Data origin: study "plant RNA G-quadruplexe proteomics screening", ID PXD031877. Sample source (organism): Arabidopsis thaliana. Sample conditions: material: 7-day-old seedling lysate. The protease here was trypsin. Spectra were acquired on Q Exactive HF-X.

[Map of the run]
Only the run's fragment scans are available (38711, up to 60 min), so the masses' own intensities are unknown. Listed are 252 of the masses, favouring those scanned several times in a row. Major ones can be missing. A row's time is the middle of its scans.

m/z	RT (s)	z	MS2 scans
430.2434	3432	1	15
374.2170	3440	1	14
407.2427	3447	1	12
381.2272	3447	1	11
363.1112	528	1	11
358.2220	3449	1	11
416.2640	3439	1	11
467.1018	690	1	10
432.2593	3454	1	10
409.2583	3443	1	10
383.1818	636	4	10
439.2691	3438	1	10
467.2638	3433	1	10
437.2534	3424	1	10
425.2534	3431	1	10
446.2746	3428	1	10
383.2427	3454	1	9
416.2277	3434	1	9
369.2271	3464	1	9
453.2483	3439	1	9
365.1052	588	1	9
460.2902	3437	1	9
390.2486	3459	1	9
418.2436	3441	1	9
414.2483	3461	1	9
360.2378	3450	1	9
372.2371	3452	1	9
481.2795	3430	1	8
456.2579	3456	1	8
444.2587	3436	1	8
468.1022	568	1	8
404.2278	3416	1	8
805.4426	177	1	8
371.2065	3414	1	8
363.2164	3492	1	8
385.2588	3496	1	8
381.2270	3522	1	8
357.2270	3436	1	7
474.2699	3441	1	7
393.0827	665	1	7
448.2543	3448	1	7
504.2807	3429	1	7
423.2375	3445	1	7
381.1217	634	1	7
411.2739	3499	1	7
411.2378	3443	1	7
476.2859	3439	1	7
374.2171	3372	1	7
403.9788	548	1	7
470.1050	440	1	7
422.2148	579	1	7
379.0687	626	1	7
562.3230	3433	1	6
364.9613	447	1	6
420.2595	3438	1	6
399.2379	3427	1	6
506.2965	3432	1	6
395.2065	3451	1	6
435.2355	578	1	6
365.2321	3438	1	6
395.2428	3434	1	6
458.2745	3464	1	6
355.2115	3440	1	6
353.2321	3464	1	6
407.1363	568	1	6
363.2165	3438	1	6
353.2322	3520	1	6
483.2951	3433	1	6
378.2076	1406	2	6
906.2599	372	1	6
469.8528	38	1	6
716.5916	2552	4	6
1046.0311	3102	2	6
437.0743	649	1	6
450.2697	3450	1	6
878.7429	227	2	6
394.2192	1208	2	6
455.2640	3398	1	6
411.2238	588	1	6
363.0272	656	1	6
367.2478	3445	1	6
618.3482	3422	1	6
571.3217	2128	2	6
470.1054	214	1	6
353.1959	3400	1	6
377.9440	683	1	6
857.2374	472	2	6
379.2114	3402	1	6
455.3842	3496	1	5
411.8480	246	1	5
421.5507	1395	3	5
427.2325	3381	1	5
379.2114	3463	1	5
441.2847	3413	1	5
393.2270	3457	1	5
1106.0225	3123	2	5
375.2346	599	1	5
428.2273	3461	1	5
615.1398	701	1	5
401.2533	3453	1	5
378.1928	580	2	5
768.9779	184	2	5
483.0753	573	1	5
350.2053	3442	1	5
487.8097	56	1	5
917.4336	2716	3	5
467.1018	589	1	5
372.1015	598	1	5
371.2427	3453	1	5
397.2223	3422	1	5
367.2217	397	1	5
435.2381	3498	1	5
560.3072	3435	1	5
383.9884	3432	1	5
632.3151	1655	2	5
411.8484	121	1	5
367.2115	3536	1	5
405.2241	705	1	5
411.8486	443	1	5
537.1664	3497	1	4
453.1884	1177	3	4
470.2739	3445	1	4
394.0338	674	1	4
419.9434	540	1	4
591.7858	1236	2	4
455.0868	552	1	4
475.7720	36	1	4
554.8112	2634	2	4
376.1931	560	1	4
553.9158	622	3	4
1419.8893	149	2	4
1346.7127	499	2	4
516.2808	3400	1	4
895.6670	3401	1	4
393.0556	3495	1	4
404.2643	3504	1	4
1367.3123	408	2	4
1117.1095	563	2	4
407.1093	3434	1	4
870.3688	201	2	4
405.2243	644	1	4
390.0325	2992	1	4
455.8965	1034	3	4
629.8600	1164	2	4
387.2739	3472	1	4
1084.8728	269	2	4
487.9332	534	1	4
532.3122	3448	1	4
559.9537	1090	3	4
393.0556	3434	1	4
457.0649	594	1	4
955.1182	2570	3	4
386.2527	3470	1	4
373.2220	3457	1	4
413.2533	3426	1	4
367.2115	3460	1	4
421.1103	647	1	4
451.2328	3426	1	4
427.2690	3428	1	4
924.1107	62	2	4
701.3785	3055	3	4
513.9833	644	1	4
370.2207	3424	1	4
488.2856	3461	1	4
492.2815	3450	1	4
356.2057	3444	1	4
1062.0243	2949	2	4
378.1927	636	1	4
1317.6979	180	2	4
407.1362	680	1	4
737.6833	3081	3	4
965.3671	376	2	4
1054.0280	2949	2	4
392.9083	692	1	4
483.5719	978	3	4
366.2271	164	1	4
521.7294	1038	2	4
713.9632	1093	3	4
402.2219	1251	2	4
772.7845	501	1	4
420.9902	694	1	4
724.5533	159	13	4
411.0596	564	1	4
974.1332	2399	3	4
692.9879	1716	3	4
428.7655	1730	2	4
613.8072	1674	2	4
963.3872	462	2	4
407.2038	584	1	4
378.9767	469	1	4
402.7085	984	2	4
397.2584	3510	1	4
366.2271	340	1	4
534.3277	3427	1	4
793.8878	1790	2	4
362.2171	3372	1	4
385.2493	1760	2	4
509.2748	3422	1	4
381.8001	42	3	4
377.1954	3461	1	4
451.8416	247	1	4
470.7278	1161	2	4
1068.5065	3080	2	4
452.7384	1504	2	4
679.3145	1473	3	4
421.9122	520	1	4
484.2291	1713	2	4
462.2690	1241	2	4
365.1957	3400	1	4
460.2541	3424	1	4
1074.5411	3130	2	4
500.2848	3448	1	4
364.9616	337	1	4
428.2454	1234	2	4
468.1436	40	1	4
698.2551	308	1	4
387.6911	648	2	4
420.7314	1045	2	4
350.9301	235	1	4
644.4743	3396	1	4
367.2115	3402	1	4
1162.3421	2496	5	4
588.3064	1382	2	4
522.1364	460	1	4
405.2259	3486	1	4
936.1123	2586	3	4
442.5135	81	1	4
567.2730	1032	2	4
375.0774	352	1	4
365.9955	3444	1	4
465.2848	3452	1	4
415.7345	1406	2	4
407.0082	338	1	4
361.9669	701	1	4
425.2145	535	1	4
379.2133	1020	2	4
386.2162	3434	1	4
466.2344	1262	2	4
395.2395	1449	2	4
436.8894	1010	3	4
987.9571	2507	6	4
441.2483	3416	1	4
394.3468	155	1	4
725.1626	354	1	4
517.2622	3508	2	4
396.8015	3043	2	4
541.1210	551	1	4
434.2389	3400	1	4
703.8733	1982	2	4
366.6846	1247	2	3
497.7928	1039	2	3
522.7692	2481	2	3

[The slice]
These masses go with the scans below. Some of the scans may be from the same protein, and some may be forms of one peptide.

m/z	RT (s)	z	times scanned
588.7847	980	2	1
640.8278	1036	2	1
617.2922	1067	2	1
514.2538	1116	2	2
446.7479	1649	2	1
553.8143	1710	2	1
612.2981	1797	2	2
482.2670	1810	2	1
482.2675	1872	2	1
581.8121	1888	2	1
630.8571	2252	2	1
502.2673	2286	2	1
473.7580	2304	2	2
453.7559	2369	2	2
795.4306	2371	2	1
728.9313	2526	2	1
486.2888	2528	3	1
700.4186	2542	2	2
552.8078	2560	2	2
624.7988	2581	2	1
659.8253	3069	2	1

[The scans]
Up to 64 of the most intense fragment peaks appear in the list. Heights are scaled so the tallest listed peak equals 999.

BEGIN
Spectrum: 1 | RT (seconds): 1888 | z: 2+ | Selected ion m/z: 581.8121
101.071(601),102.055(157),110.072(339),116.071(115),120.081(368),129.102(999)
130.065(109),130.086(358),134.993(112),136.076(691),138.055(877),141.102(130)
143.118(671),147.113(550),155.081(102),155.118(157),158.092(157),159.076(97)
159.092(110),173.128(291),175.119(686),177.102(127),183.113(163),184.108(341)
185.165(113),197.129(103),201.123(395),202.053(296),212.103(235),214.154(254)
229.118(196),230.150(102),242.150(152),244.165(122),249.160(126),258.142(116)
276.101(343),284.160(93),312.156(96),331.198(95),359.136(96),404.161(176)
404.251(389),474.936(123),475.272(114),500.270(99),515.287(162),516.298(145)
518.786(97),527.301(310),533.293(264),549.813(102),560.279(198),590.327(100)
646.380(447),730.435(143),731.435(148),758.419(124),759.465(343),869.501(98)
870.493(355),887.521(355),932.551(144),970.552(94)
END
Matched peaks:
147.113,y1
404.251,y4
533.293,y5
646.380,y6
759.465,y7
887.521,y8
276.101,b2
404.161,b3
129.102,y1-H2O
130.086,y1-NH3
515.287,y5-H2O
258.142,y5-H2O^2
869.501,y8-H2O
870.493,y8-NH3
970.552,y9-CH4SO
212.103,b2-CH4SO
101.071,a1
549.813,prec-CH4SO^2
102.055,immonium E
Top hit: [Carbamidomethyl]-AM[Oxidation]QLLESGLK [85%]
From: Large ribosomal subunit protein uL5z (RPL11A, P42795) (or a close relative)

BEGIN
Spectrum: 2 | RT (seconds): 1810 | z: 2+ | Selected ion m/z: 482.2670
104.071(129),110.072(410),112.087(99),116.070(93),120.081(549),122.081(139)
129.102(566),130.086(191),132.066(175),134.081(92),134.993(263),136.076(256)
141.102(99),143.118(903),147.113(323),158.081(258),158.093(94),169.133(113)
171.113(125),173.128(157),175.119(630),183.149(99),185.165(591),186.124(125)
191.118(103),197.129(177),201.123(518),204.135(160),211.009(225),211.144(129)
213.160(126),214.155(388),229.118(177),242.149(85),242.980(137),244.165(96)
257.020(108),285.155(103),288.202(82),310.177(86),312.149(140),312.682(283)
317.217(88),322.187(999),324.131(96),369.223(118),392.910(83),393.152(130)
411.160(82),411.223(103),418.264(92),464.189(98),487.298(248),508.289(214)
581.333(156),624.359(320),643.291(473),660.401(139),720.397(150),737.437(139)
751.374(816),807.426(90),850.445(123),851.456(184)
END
Matched peaks:
175.119,y1
288.202,y2
508.289,y4
751.374,y6
850.445,y7
213.160,b2
158.093,y1-NH3
185.165,a2
112.087,immonium R-NH3
136.076,immonium Y
Top hit: LVGE[Carbamidomethyl]YGLR [70%]
From: Small ribosomal subunit protein uS4z (RPS9B, Q9LXG1) (or a close relative), if the peptide is right

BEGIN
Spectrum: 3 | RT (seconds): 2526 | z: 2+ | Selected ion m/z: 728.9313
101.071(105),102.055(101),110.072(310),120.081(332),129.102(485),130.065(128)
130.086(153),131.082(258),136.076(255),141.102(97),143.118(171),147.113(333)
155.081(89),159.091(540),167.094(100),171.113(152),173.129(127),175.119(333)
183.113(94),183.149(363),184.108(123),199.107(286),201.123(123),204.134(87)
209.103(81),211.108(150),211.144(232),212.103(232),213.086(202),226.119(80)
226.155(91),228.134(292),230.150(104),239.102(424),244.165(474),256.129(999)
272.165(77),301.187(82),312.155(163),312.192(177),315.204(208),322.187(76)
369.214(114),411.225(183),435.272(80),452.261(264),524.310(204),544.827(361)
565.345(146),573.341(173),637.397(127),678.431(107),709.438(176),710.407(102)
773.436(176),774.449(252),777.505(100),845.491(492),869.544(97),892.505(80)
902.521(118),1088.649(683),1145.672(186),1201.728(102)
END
Matched peaks:
147.113,y1
244.165,y2
315.204,y3
452.261,y4
565.345,y5
678.431,y6
777.505,y7
1088.649,y10
544.827,y10^2
1201.728,y11
256.129,b2
369.214,b3
892.505,b8
129.102,y1-H2O
130.086,y1-NH3
226.155,y2-H2O
131.082,a1
228.134,a2
312.155,int PDV
322.187,int IHA
411.225,int PDVV
435.272,int IIHA
524.310,int PDVVI
110.072,immonium H
Top hit: [Carbamidomethyl]-TPLPDVVIIHAPK [30%]
From: Small ribosomal subunit protein uS3z (RPS3A, Q9SIP7), if the peptide is right

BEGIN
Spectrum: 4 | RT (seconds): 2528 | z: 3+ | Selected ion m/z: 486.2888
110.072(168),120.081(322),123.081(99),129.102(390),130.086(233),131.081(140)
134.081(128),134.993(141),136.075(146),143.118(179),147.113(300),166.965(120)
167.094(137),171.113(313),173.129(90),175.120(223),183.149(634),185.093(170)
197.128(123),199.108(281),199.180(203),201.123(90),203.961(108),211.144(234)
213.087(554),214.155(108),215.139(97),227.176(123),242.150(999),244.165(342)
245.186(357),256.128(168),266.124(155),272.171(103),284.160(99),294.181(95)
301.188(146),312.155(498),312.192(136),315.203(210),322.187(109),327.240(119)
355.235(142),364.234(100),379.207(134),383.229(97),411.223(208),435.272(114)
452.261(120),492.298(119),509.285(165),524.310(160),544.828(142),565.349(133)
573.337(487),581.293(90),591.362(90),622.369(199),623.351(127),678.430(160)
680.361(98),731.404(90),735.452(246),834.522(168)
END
Matched peaks:
147.113,y1
244.165,y2
315.203,y3
509.285,y4
622.369,y5
735.452,y6
834.522,y7
573.337,y10^2
199.108,b2
312.192,b3
129.102,y1-H2O
130.086,y1-NH3
294.181,b3-H2O
171.113,a2
312.155,int PDV
379.207,int IH[Carbamidomethyl]A
411.223,int PDVV
524.310,int PDVVI
110.072,immonium H
Top hit: TPLPDVVIIH[Carbamidomethyl]APK [65%] / TPLPD[Carbamidomethyl]VVIIHAPK [5%]
From: Small ribosomal subunit protein uS3z (RPS3A, Q9SIP7), if the peptide is right

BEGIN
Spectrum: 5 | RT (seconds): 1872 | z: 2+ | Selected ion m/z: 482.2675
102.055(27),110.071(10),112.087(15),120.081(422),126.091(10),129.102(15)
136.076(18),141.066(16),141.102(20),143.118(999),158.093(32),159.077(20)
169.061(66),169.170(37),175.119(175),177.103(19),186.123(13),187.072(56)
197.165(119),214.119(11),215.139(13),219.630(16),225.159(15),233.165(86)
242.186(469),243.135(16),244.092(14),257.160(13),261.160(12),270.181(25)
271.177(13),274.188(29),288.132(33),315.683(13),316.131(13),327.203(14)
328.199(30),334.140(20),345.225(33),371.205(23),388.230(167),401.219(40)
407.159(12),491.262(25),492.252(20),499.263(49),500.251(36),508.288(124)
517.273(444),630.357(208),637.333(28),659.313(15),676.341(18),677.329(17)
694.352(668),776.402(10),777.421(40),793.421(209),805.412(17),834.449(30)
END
Matched peaks:
175.119,y1
345.225,y3
508.288,y4
637.333,y5
694.352,y6
793.421,y7
270.181,b2
327.203,b3
158.093,y1-NH3
271.177,y2-NH3
328.199,y3-NH3
491.262,y4-NH3
677.329,y6-NH3
143.118,a1
242.186,a2
159.077,int GE-CO
169.061,int GE-H2O
187.072,int GE
407.159,int GEYG
102.055,immonium E
112.087,immonium R-NH3
136.076,immonium Y
Top hit: [Carbamidomethyl]-LVGEYGLR [90%]
From: Small ribosomal subunit protein uS4z (RPS9B, Q9LXG1) (or a close relative)

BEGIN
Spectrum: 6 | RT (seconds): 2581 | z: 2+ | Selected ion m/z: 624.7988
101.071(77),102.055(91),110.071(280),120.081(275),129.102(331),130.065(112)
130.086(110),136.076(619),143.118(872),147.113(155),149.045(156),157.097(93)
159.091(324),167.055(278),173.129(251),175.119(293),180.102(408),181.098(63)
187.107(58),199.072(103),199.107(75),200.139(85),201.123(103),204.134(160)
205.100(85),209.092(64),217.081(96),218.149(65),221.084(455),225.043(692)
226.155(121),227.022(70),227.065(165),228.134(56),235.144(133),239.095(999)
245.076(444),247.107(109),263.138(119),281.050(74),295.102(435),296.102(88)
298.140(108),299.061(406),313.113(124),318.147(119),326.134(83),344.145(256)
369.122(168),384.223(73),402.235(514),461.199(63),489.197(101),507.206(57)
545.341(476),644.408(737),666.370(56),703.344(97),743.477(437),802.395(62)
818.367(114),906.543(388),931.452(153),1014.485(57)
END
Matched peaks:
147.113,y1
204.134,y2
402.235,y4
703.344,y6
818.367,y7
931.452,y8
318.147,b2
129.102,y1-H2O
130.086,y1-NH3
187.107,y2-NH3
384.223,y4-H2O
1014.485,y9-CH4SO
143.118,a1
159.091,immonium W
Top hit: [Carbamidomethyl]-IM[Oxidation]LDWDPTGK [75%]
From: Small ribosomal subunit protein uS3z (RPS3A, Q9SIP7), if the peptide is right

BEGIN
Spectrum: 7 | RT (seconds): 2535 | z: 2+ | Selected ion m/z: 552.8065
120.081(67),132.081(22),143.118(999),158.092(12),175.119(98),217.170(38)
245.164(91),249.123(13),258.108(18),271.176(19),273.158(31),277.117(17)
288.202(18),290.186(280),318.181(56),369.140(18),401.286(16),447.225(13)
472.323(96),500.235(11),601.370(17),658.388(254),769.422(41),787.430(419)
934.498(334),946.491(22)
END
Matched peaks:
175.119,y1
288.202,y2
401.286,y3
472.323,y4
601.370,y5
658.388,y6
787.430,y7
934.498,y8
318.181,b2
447.225,b3
158.092,y1-NH3
271.176,y2-NH3
769.422,y7-H2O
143.118,a1
290.186,a2
249.123,int FE-CO
258.108,int GEA
277.117,int FE
120.081,immonium F
Top hit: [Carbamidomethyl]-IFEGEALLR [85%]
From: Small ribosomal subunit protein uS4z (RPS9B, Q9LXG1) (or a close relative)

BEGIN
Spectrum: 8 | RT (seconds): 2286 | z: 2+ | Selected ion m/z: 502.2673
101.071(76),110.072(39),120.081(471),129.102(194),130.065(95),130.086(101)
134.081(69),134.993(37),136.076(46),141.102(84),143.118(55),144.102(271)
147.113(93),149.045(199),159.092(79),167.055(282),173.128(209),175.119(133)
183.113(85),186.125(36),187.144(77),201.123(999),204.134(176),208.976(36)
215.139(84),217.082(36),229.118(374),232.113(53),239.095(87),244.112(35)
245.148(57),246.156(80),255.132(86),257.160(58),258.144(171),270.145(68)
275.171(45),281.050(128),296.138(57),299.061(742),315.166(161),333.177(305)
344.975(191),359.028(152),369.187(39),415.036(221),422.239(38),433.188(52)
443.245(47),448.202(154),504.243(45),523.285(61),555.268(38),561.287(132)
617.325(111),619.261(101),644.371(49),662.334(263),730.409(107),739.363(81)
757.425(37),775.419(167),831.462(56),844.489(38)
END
Matched peaks:
147.113,y1
333.177,y2
448.202,y3
561.287,y4
662.334,y5
775.419,y6
229.118,b2
443.245,b4
129.102,y1-H2O
130.086,y1-NH3
315.166,y2-H2O
201.123,a2
Top hit: DLLTLDE[Carbamidomethyl]K [75%]
From: Small ribosomal subunit protein uS4z (RPS9B, Q9LXG1), if the peptide is right

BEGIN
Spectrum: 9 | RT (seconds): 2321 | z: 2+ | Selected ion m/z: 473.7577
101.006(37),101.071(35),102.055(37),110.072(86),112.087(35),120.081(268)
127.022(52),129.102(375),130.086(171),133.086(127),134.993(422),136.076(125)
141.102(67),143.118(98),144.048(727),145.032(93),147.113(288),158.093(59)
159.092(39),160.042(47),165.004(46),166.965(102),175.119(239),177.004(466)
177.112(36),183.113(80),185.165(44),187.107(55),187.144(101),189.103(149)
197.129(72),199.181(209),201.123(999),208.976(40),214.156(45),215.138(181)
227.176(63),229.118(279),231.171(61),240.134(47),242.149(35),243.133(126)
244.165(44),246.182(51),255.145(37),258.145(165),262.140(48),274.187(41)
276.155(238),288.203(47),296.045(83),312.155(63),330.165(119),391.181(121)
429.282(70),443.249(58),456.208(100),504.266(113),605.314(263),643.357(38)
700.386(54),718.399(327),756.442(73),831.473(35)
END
Matched peaks:
147.113,y1
276.155,y2
391.181,y3
504.266,y4
605.314,y5
718.399,y6
831.473,y7
229.118,b2
443.249,b4
129.102,y1-H2O
130.086,y1-NH3
258.145,y2-H2O
700.386,y6-H2O
201.123,a2
312.155,int TLD-H2O
330.165,int TLD
102.055,immonium E
Top hit: DLLTLDEK [99%]
From: Small ribosomal subunit protein uS4z (RPS9B, Q9LXG1)

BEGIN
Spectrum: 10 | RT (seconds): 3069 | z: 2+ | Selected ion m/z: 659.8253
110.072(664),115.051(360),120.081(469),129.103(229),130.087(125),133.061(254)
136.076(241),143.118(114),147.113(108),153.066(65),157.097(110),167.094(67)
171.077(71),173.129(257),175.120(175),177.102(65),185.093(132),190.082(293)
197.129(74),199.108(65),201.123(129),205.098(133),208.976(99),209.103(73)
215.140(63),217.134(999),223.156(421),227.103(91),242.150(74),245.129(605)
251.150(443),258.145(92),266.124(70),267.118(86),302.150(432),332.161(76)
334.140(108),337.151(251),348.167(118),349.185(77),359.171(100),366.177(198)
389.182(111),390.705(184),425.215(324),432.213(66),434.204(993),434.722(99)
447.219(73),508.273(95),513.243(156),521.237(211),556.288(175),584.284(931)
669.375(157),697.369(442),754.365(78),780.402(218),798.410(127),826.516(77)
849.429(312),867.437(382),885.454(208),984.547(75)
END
Matched peaks:
133.061,y2
190.082,y3
337.151,y4
434.204,y5
521.237,y6
251.150,b2
366.177,b3
513.243,b4
584.284,b5
697.369,b6
349.185,b6^2
798.410,b7
885.454,b8
115.051,y2-H2O
348.167,b3-H2O
780.402,b7-H2O
390.705,b7-H2O^2
867.437,b8-H2O
556.288,b10-H2O^2
223.156,a2
669.375,a6
157.097,int SP-CO
177.102,int FG-CO
185.093,int SP
197.129,int LT-H2O
205.098,int FG
215.140,int LT
217.134,int PF-CO
245.129,int PF
302.150,int PFG
332.161,int SPF
334.140,int DFA
359.171,int PFGG
389.182,int SPFG
110.072,immonium H
120.081,immonium F
Top hit: HIDFALTSPFGGG [99%]
From: Small ribosomal subunit protein uS4z (RPS9B, Q9LXG1)

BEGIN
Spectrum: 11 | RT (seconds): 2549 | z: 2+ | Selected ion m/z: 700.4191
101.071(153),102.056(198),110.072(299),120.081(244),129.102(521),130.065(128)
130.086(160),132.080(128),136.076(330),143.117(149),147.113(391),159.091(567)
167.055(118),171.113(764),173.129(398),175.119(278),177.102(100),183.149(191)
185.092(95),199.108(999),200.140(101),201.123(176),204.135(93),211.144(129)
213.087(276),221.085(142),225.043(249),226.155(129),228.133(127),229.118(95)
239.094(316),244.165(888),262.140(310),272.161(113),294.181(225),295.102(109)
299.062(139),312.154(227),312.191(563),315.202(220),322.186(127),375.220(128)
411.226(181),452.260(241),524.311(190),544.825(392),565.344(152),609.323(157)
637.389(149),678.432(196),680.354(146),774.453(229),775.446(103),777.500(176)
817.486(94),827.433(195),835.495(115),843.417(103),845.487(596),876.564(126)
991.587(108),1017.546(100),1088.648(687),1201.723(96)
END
Matched peaks:
147.113,y1
244.165,y2
315.202,y3
452.260,y4
565.344,y5
678.432,y6
777.500,y7
876.564,y8
991.587,y9
1088.648,y10
544.825,y10^2
1201.723,y11
199.108,b2
312.191,b3
835.495,b8
129.102,y1-H2O
130.086,y1-NH3
226.155,y2-H2O
294.181,b3-H2O
817.486,b8-H2O
171.113,a2
183.149,int PL-CO
185.092,int PD-CO
211.144,int PL
213.087,int PD
312.154,int PDV
322.186,int IHA
411.226,int PDVV
524.311,int PDVVI
637.389,int PDVVII
110.072,immonium H
Top hit: TPLPDVVIIHAPK [99%]
From: Small ribosomal subunit protein uS3z (RPS3A, Q9SIP7)

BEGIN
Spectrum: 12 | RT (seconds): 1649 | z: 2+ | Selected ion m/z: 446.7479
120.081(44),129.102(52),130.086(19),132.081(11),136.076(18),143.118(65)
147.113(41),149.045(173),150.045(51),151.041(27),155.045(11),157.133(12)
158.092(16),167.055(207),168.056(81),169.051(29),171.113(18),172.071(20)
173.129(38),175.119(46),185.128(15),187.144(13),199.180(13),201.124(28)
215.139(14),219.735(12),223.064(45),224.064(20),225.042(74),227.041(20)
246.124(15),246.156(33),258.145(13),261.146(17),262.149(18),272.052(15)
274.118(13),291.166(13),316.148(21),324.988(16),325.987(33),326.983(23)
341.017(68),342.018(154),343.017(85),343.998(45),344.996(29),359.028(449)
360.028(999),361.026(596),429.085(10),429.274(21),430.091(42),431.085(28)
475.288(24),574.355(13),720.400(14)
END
Matched peaks:
147.113,y1
291.166,y3
475.288,y5
574.355,y6
172.071,b2
129.102,y1-H2O
130.086,y1-NH3
155.045,b2-NH3
120.081,immonium F
Top hit: GNFVAIGSK [90%]
From: Uncharacterized protein AT4g18900 (At4g18900, O49405)

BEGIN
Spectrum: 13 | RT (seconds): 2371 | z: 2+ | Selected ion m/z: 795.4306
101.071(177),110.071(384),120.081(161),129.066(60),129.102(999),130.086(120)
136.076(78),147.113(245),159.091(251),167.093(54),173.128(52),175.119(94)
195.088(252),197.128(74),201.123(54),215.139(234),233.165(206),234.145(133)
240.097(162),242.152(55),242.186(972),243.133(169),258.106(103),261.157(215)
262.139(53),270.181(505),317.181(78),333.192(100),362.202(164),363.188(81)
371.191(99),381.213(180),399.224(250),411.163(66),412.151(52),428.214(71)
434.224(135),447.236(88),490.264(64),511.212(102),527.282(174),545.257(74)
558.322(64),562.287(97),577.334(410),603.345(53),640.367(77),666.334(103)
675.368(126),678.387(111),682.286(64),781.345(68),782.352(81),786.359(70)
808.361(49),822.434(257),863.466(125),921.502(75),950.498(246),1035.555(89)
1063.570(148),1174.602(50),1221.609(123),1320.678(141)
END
Matched peaks:
147.113,y1
234.145,y2
381.213,y3
577.334,y5
678.387,y6
863.466,y8
950.498,y9
1063.570,y10
1320.678,y12
270.181,b2
399.224,b3
527.282,b4
640.367,b5
130.086,y1-NH3
1174.602,y11-NH3
129.102,a1
242.186,a2
173.128,int LS-CO
197.128,int PV
201.123,int LS
215.139,int LE-CO
242.152,int QL
243.133,int LE
371.191,int LEQ
101.071,immonium Q
120.081,immonium F
Top hit: [Carbamidomethyl]-VLEQLSGQTPVFSK [70%]
From: Large ribosomal subunit protein uL5z (RPL11A, P42795) (or a close relative), if the peptide is right

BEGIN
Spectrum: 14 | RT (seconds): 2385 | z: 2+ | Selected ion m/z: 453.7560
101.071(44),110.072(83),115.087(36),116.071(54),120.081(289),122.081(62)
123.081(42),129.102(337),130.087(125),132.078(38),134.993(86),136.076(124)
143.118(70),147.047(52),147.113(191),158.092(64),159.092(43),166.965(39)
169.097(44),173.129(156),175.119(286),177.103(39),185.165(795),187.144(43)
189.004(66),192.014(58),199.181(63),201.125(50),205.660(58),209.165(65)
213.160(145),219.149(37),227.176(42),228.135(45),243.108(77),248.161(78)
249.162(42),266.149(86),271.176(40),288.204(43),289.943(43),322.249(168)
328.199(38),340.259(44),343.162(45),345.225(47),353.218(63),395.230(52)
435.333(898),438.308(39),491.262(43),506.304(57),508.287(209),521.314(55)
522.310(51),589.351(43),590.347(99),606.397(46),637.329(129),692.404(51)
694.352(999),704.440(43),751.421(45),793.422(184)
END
Compared with scan 5, the neutral mass is about 57.02 Da lighter. Shared peaks include that scan's y1, y3, y4, y5, y6 and y7. Shifted by that mass: that scan's b2 to 213.160.
Matched peaks:
175.119,y1
288.204,y2
345.225,y3
508.287,y4
637.329,y5
694.352,y6
793.422,y7
213.160,b2
158.092,y1-NH3
271.176,y2-NH3
328.199,y3-NH3
491.262,y4-NH3
185.165,a2
136.076,immonium Y
Top hit: LVGEYGLR [99%]
From: Small ribosomal subunit protein uS4z (RPS9B, Q9LXG1) (or a close relative)

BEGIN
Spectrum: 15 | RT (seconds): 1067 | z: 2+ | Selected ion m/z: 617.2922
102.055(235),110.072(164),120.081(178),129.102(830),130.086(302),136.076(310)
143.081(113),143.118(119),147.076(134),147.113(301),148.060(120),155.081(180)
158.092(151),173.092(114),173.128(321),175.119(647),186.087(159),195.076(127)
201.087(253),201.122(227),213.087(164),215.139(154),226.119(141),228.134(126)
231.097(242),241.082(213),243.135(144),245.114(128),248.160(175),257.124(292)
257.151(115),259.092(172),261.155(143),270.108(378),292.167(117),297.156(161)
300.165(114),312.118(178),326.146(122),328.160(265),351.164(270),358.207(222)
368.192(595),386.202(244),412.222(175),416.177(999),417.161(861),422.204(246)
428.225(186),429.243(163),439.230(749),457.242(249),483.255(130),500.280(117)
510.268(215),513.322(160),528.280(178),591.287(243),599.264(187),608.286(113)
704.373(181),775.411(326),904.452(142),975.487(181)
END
Matched peaks:
147.113,y1
428.225,y3
591.287,y4
704.373,y5
775.411,y6
904.452,y7
975.487,y8
259.092,b2
129.102,y1-H2O
130.086,y1-NH3
241.082,b2-H2O
312.118,b3-H2O
102.055,a1
231.097,a2
608.286,prec-H2O^2
110.072,immonium H
136.076,immonium Y
Top hit: EEAEALYH[Carbamidomethyl]SK [75%]

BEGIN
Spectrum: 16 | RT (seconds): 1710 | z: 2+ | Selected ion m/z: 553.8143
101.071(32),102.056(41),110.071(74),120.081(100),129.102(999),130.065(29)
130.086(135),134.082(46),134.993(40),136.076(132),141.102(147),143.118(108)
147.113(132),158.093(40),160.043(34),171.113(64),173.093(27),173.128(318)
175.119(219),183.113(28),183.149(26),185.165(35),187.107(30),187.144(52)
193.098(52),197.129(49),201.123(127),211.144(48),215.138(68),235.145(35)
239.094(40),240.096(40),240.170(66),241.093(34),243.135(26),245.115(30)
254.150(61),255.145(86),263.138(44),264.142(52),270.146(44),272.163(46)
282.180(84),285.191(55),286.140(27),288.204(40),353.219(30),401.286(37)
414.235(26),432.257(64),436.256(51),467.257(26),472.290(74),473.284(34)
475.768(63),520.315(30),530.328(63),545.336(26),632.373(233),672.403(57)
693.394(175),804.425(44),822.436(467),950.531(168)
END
Matched peaks:
175.119,y1
288.204,y2
401.286,y3
530.328,y4
693.394,y5
822.436,y6
950.531,y7
475.768,y7^2
285.191,b2
414.235,b3
158.093,y1-NH3
804.425,y6-H2O
467.257,y7-NH3^2
129.102,a1
215.138,int EL-CO
243.135,int EL
102.056,immonium E
136.076,immonium Y
Top hit: [Carbamidomethyl]-VKEYELLR [85%]
From: Large ribosomal subunit protein uL5z (RPL11A, P42795) (or a close relative)

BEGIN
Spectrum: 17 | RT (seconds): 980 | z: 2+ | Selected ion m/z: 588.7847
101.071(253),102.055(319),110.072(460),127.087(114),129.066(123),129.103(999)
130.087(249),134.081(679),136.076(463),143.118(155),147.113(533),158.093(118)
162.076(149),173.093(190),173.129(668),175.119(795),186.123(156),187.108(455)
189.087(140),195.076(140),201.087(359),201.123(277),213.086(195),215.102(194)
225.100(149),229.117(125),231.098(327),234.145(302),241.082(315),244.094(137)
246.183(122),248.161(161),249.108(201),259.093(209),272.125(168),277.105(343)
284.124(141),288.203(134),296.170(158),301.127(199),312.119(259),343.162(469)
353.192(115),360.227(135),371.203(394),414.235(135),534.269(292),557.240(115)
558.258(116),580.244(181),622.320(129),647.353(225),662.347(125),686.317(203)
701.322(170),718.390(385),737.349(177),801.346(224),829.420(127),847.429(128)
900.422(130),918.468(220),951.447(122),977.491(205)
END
Matched peaks:
147.113,y1
234.145,y2
371.203,y3
534.269,y4
647.353,y5
718.390,y6
847.429,y7
918.468,y8
259.093,b2
129.103,y1-H2O
130.087,y1-NH3
353.192,y3-H2O
829.420,y7-H2O
241.082,b2-H2O
312.119,b3-H2O
102.055,a1
231.098,a2
272.125,int AEA
110.072,immonium H
136.076,immonium Y
Top hit: EEAEALYHSK [90%]

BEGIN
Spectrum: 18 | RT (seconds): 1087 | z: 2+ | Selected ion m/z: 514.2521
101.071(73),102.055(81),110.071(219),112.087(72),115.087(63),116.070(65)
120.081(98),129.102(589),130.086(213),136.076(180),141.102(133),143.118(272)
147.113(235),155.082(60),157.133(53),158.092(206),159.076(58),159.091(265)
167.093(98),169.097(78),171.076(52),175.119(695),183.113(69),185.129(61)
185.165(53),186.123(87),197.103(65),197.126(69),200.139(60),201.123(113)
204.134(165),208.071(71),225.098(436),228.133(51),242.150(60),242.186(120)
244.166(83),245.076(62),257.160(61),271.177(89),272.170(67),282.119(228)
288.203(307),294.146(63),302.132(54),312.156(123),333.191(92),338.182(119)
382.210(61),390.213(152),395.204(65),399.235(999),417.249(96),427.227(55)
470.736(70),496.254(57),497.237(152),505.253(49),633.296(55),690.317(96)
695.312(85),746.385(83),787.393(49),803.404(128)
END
Matched peaks:
147.113,y1
333.191,y2
633.296,y4
690.317,y5
803.404,y6
470.736,y7^2
225.098,b2
338.182,b3
395.204,b4
695.312,b6
129.102,y1-H2O
130.086,y1-NH3
197.103,a2
110.071,immonium H
159.091,immonium W
Top hit: SHLGNE[Carbamidomethyl]WK [70%]
From: Small ribosomal subunit protein uS12y (RPS23B, P49201), if the peptide is right

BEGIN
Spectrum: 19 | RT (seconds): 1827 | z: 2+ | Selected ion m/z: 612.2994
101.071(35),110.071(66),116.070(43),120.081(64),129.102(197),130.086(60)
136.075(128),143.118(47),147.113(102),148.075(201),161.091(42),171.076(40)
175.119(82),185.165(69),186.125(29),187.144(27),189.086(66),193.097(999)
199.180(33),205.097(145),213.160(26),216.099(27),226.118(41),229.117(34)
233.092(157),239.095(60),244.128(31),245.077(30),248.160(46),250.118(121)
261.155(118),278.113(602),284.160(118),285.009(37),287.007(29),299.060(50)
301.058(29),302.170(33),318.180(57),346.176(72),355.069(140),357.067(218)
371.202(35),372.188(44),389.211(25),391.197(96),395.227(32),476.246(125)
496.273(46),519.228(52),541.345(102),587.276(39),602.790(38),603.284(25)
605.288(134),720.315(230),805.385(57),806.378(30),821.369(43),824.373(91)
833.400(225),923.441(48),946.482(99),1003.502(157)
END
Matched peaks:
147.113,y1
261.155,y2
389.211,y3
476.246,y4
605.288,y5
720.315,y6
833.400,y7
946.482,y8
1003.502,y9
278.113,b2
391.197,b3
129.102,y1-H2O
130.086,y1-NH3
244.128,y2-NH3
371.202,y3-H2O
372.188,y3-NH3
587.276,y5-H2O
193.097,a1
250.118,a2
216.099,int SQ
229.117,int LD
245.077,int DE
101.071,immonium Q
136.075,immonium Y
Top hit: [Carbamidomethyl]-YGLLDESQNK [85%]
From: Small ribosomal subunit protein uS4z (RPS9B, Q9LXG1)

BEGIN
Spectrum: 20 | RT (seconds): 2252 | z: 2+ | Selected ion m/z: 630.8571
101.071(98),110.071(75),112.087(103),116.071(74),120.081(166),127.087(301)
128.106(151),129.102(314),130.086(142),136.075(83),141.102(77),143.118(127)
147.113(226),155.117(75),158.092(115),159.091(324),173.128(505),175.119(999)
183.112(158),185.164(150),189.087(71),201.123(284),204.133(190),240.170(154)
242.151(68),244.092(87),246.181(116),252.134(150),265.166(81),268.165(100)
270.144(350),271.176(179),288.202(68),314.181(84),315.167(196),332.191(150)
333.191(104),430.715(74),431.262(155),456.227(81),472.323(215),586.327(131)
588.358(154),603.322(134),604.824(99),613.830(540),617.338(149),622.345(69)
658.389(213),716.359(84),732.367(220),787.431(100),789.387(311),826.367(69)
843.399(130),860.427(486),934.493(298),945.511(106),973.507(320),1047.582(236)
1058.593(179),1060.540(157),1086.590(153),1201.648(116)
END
Compared with scan 7, the neutral mass is about 156.10 Da heavier. The peaks in common include that scan's y1, y2, y4, y6, y7 and y8. Shifted by that mass: scan 7's b3 to 603.322 (b4 here).
Matched peaks:
175.119,y1
288.202,y2
472.323,y4
658.389,y6
787.431,y7
934.493,y8
1047.582,y9
603.322,b4
789.387,b6
860.427,b7
430.715,b7^2
973.507,b8
1086.590,b9
158.092,y1-NH3
271.176,y2-NH3
843.399,b7-NH3
945.511,a8
1058.593,a9
622.345,prec-NH3^2
112.087,immonium R-NH3
120.081,immonium F
Top hit: [Carbamidomethyl]-RIFEGEALLR [80%]
From: Small ribosomal subunit protein uS4z (RPS9B, Q9LXG1) (or a close relative), if the peptide is right

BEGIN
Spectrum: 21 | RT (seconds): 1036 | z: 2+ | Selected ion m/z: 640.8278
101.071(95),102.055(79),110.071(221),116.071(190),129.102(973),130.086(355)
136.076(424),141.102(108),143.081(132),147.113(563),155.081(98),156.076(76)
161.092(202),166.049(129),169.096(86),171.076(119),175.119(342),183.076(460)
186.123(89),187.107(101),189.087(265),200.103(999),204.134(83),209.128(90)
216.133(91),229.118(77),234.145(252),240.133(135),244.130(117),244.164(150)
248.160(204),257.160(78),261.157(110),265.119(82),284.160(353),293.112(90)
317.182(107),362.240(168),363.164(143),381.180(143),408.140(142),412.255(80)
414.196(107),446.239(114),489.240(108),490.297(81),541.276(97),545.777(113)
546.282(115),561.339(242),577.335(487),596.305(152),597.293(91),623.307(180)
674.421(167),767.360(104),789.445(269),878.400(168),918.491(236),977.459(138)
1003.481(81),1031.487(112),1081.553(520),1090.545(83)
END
Matched peaks:
147.113,y1
234.145,y2
362.240,y3
490.297,y4
561.339,y5
674.421,y6
789.445,y7
918.491,y8
1081.553,y9
541.276,y9^2
200.103,b2
363.164,b3
129.102,y1-H2O
130.086,y1-NH3
216.133,y2-H2O
596.305,y10-H2O^2
183.076,b2-NH3
229.118,int DI
257.160,int QK
265.119,int YE-CO
293.112,int YE
408.140,int YED
101.071,immonium Q
102.055,immonium E
136.076,immonium Y
Top hit: AQYEDIAQKSK [99%]

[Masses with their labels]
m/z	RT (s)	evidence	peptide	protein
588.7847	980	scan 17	EEAEALYHSK	-
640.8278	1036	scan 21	AQYEDIAQKSK	-
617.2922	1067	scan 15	EEAEALYH[Carbamidomethyl]SK (uncertain)	-
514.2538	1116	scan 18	SHLGNE[Carbamidomethyl]WK (uncertain)	RPS23B, if the peptide is right
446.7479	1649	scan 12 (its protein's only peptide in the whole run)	GNFVAIGSK	Uncharacterized protein AT4g18900 (O49405) (rests on one peptide)
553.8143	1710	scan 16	[Carbamidomethyl]-VKEYELLR	RPL11A (or a close relative)
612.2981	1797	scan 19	[Carbamidomethyl]-YGLLDESQNK	RPS9B
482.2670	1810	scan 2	LVGE[Carbamidomethyl]YGLR (uncertain)	RPS9B (or a close relative), if the peptide is right
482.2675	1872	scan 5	[Carbamidomethyl]-LVGEYGLR	RPS9B (or a close relative)
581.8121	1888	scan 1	[Carbamidomethyl]-AM[Oxidation]QLLESGLK	RPL11A (or a close relative)
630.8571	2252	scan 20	[Carbamidomethyl]-RIFEGEALLR (uncertain)	RPS9B (or a close relative), if the peptide is right
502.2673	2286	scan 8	DLLTLDE[Carbamidomethyl]K (uncertain)	RPS9B, if the peptide is right
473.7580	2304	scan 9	DLLTLDEK	RPS9B
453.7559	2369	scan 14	LVGEYGLR	RPS9B (or a close relative)
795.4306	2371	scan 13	[Carbamidomethyl]-VLEQLSGQTPVFSK (uncertain)	RPL11A (or a close relative), if the peptide is right
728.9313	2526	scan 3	[Carbamidomethyl]-TPLPDVVIIHAPK (only a guess)	RPS3A, if the peptide is right
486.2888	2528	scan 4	TPLPDVVIIH[Carbamidomethyl]APK (uncertain)	RPS3A, if the peptide is right
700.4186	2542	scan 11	TPLPDVVIIHAPK	RPS3A
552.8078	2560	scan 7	[Carbamidomethyl]-IFEGEALLR	RPS9B (or a close relative)
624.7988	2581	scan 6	[Carbamidomethyl]-IM[Oxidation]LDWDPTGK (uncertain)	RPS3A, if the peptide is right
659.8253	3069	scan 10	HIDFALTSPFGGG	RPS9B

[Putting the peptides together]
- Scans 1 and 16: 2 peptides of Large ribosomal subunit protein uL5z (RPL11A, P42795). These scans cover residues 78-95 of its 182 residues. Each could also come from a close relative. Scan 13 may belong here too.
- Scans 5, 7, 9, 10, 14 and 19: 5 peptides of Small ribosomal subunit protein uS4z (RPS9B, Q9LXG1). These scans cover residues 32-39, 60-67, 72-80, 85-94 and 157-169 of its 198 residues. 2 of the peptides could also come from a close relative. Scans 2, 8 and 20 may belong here too.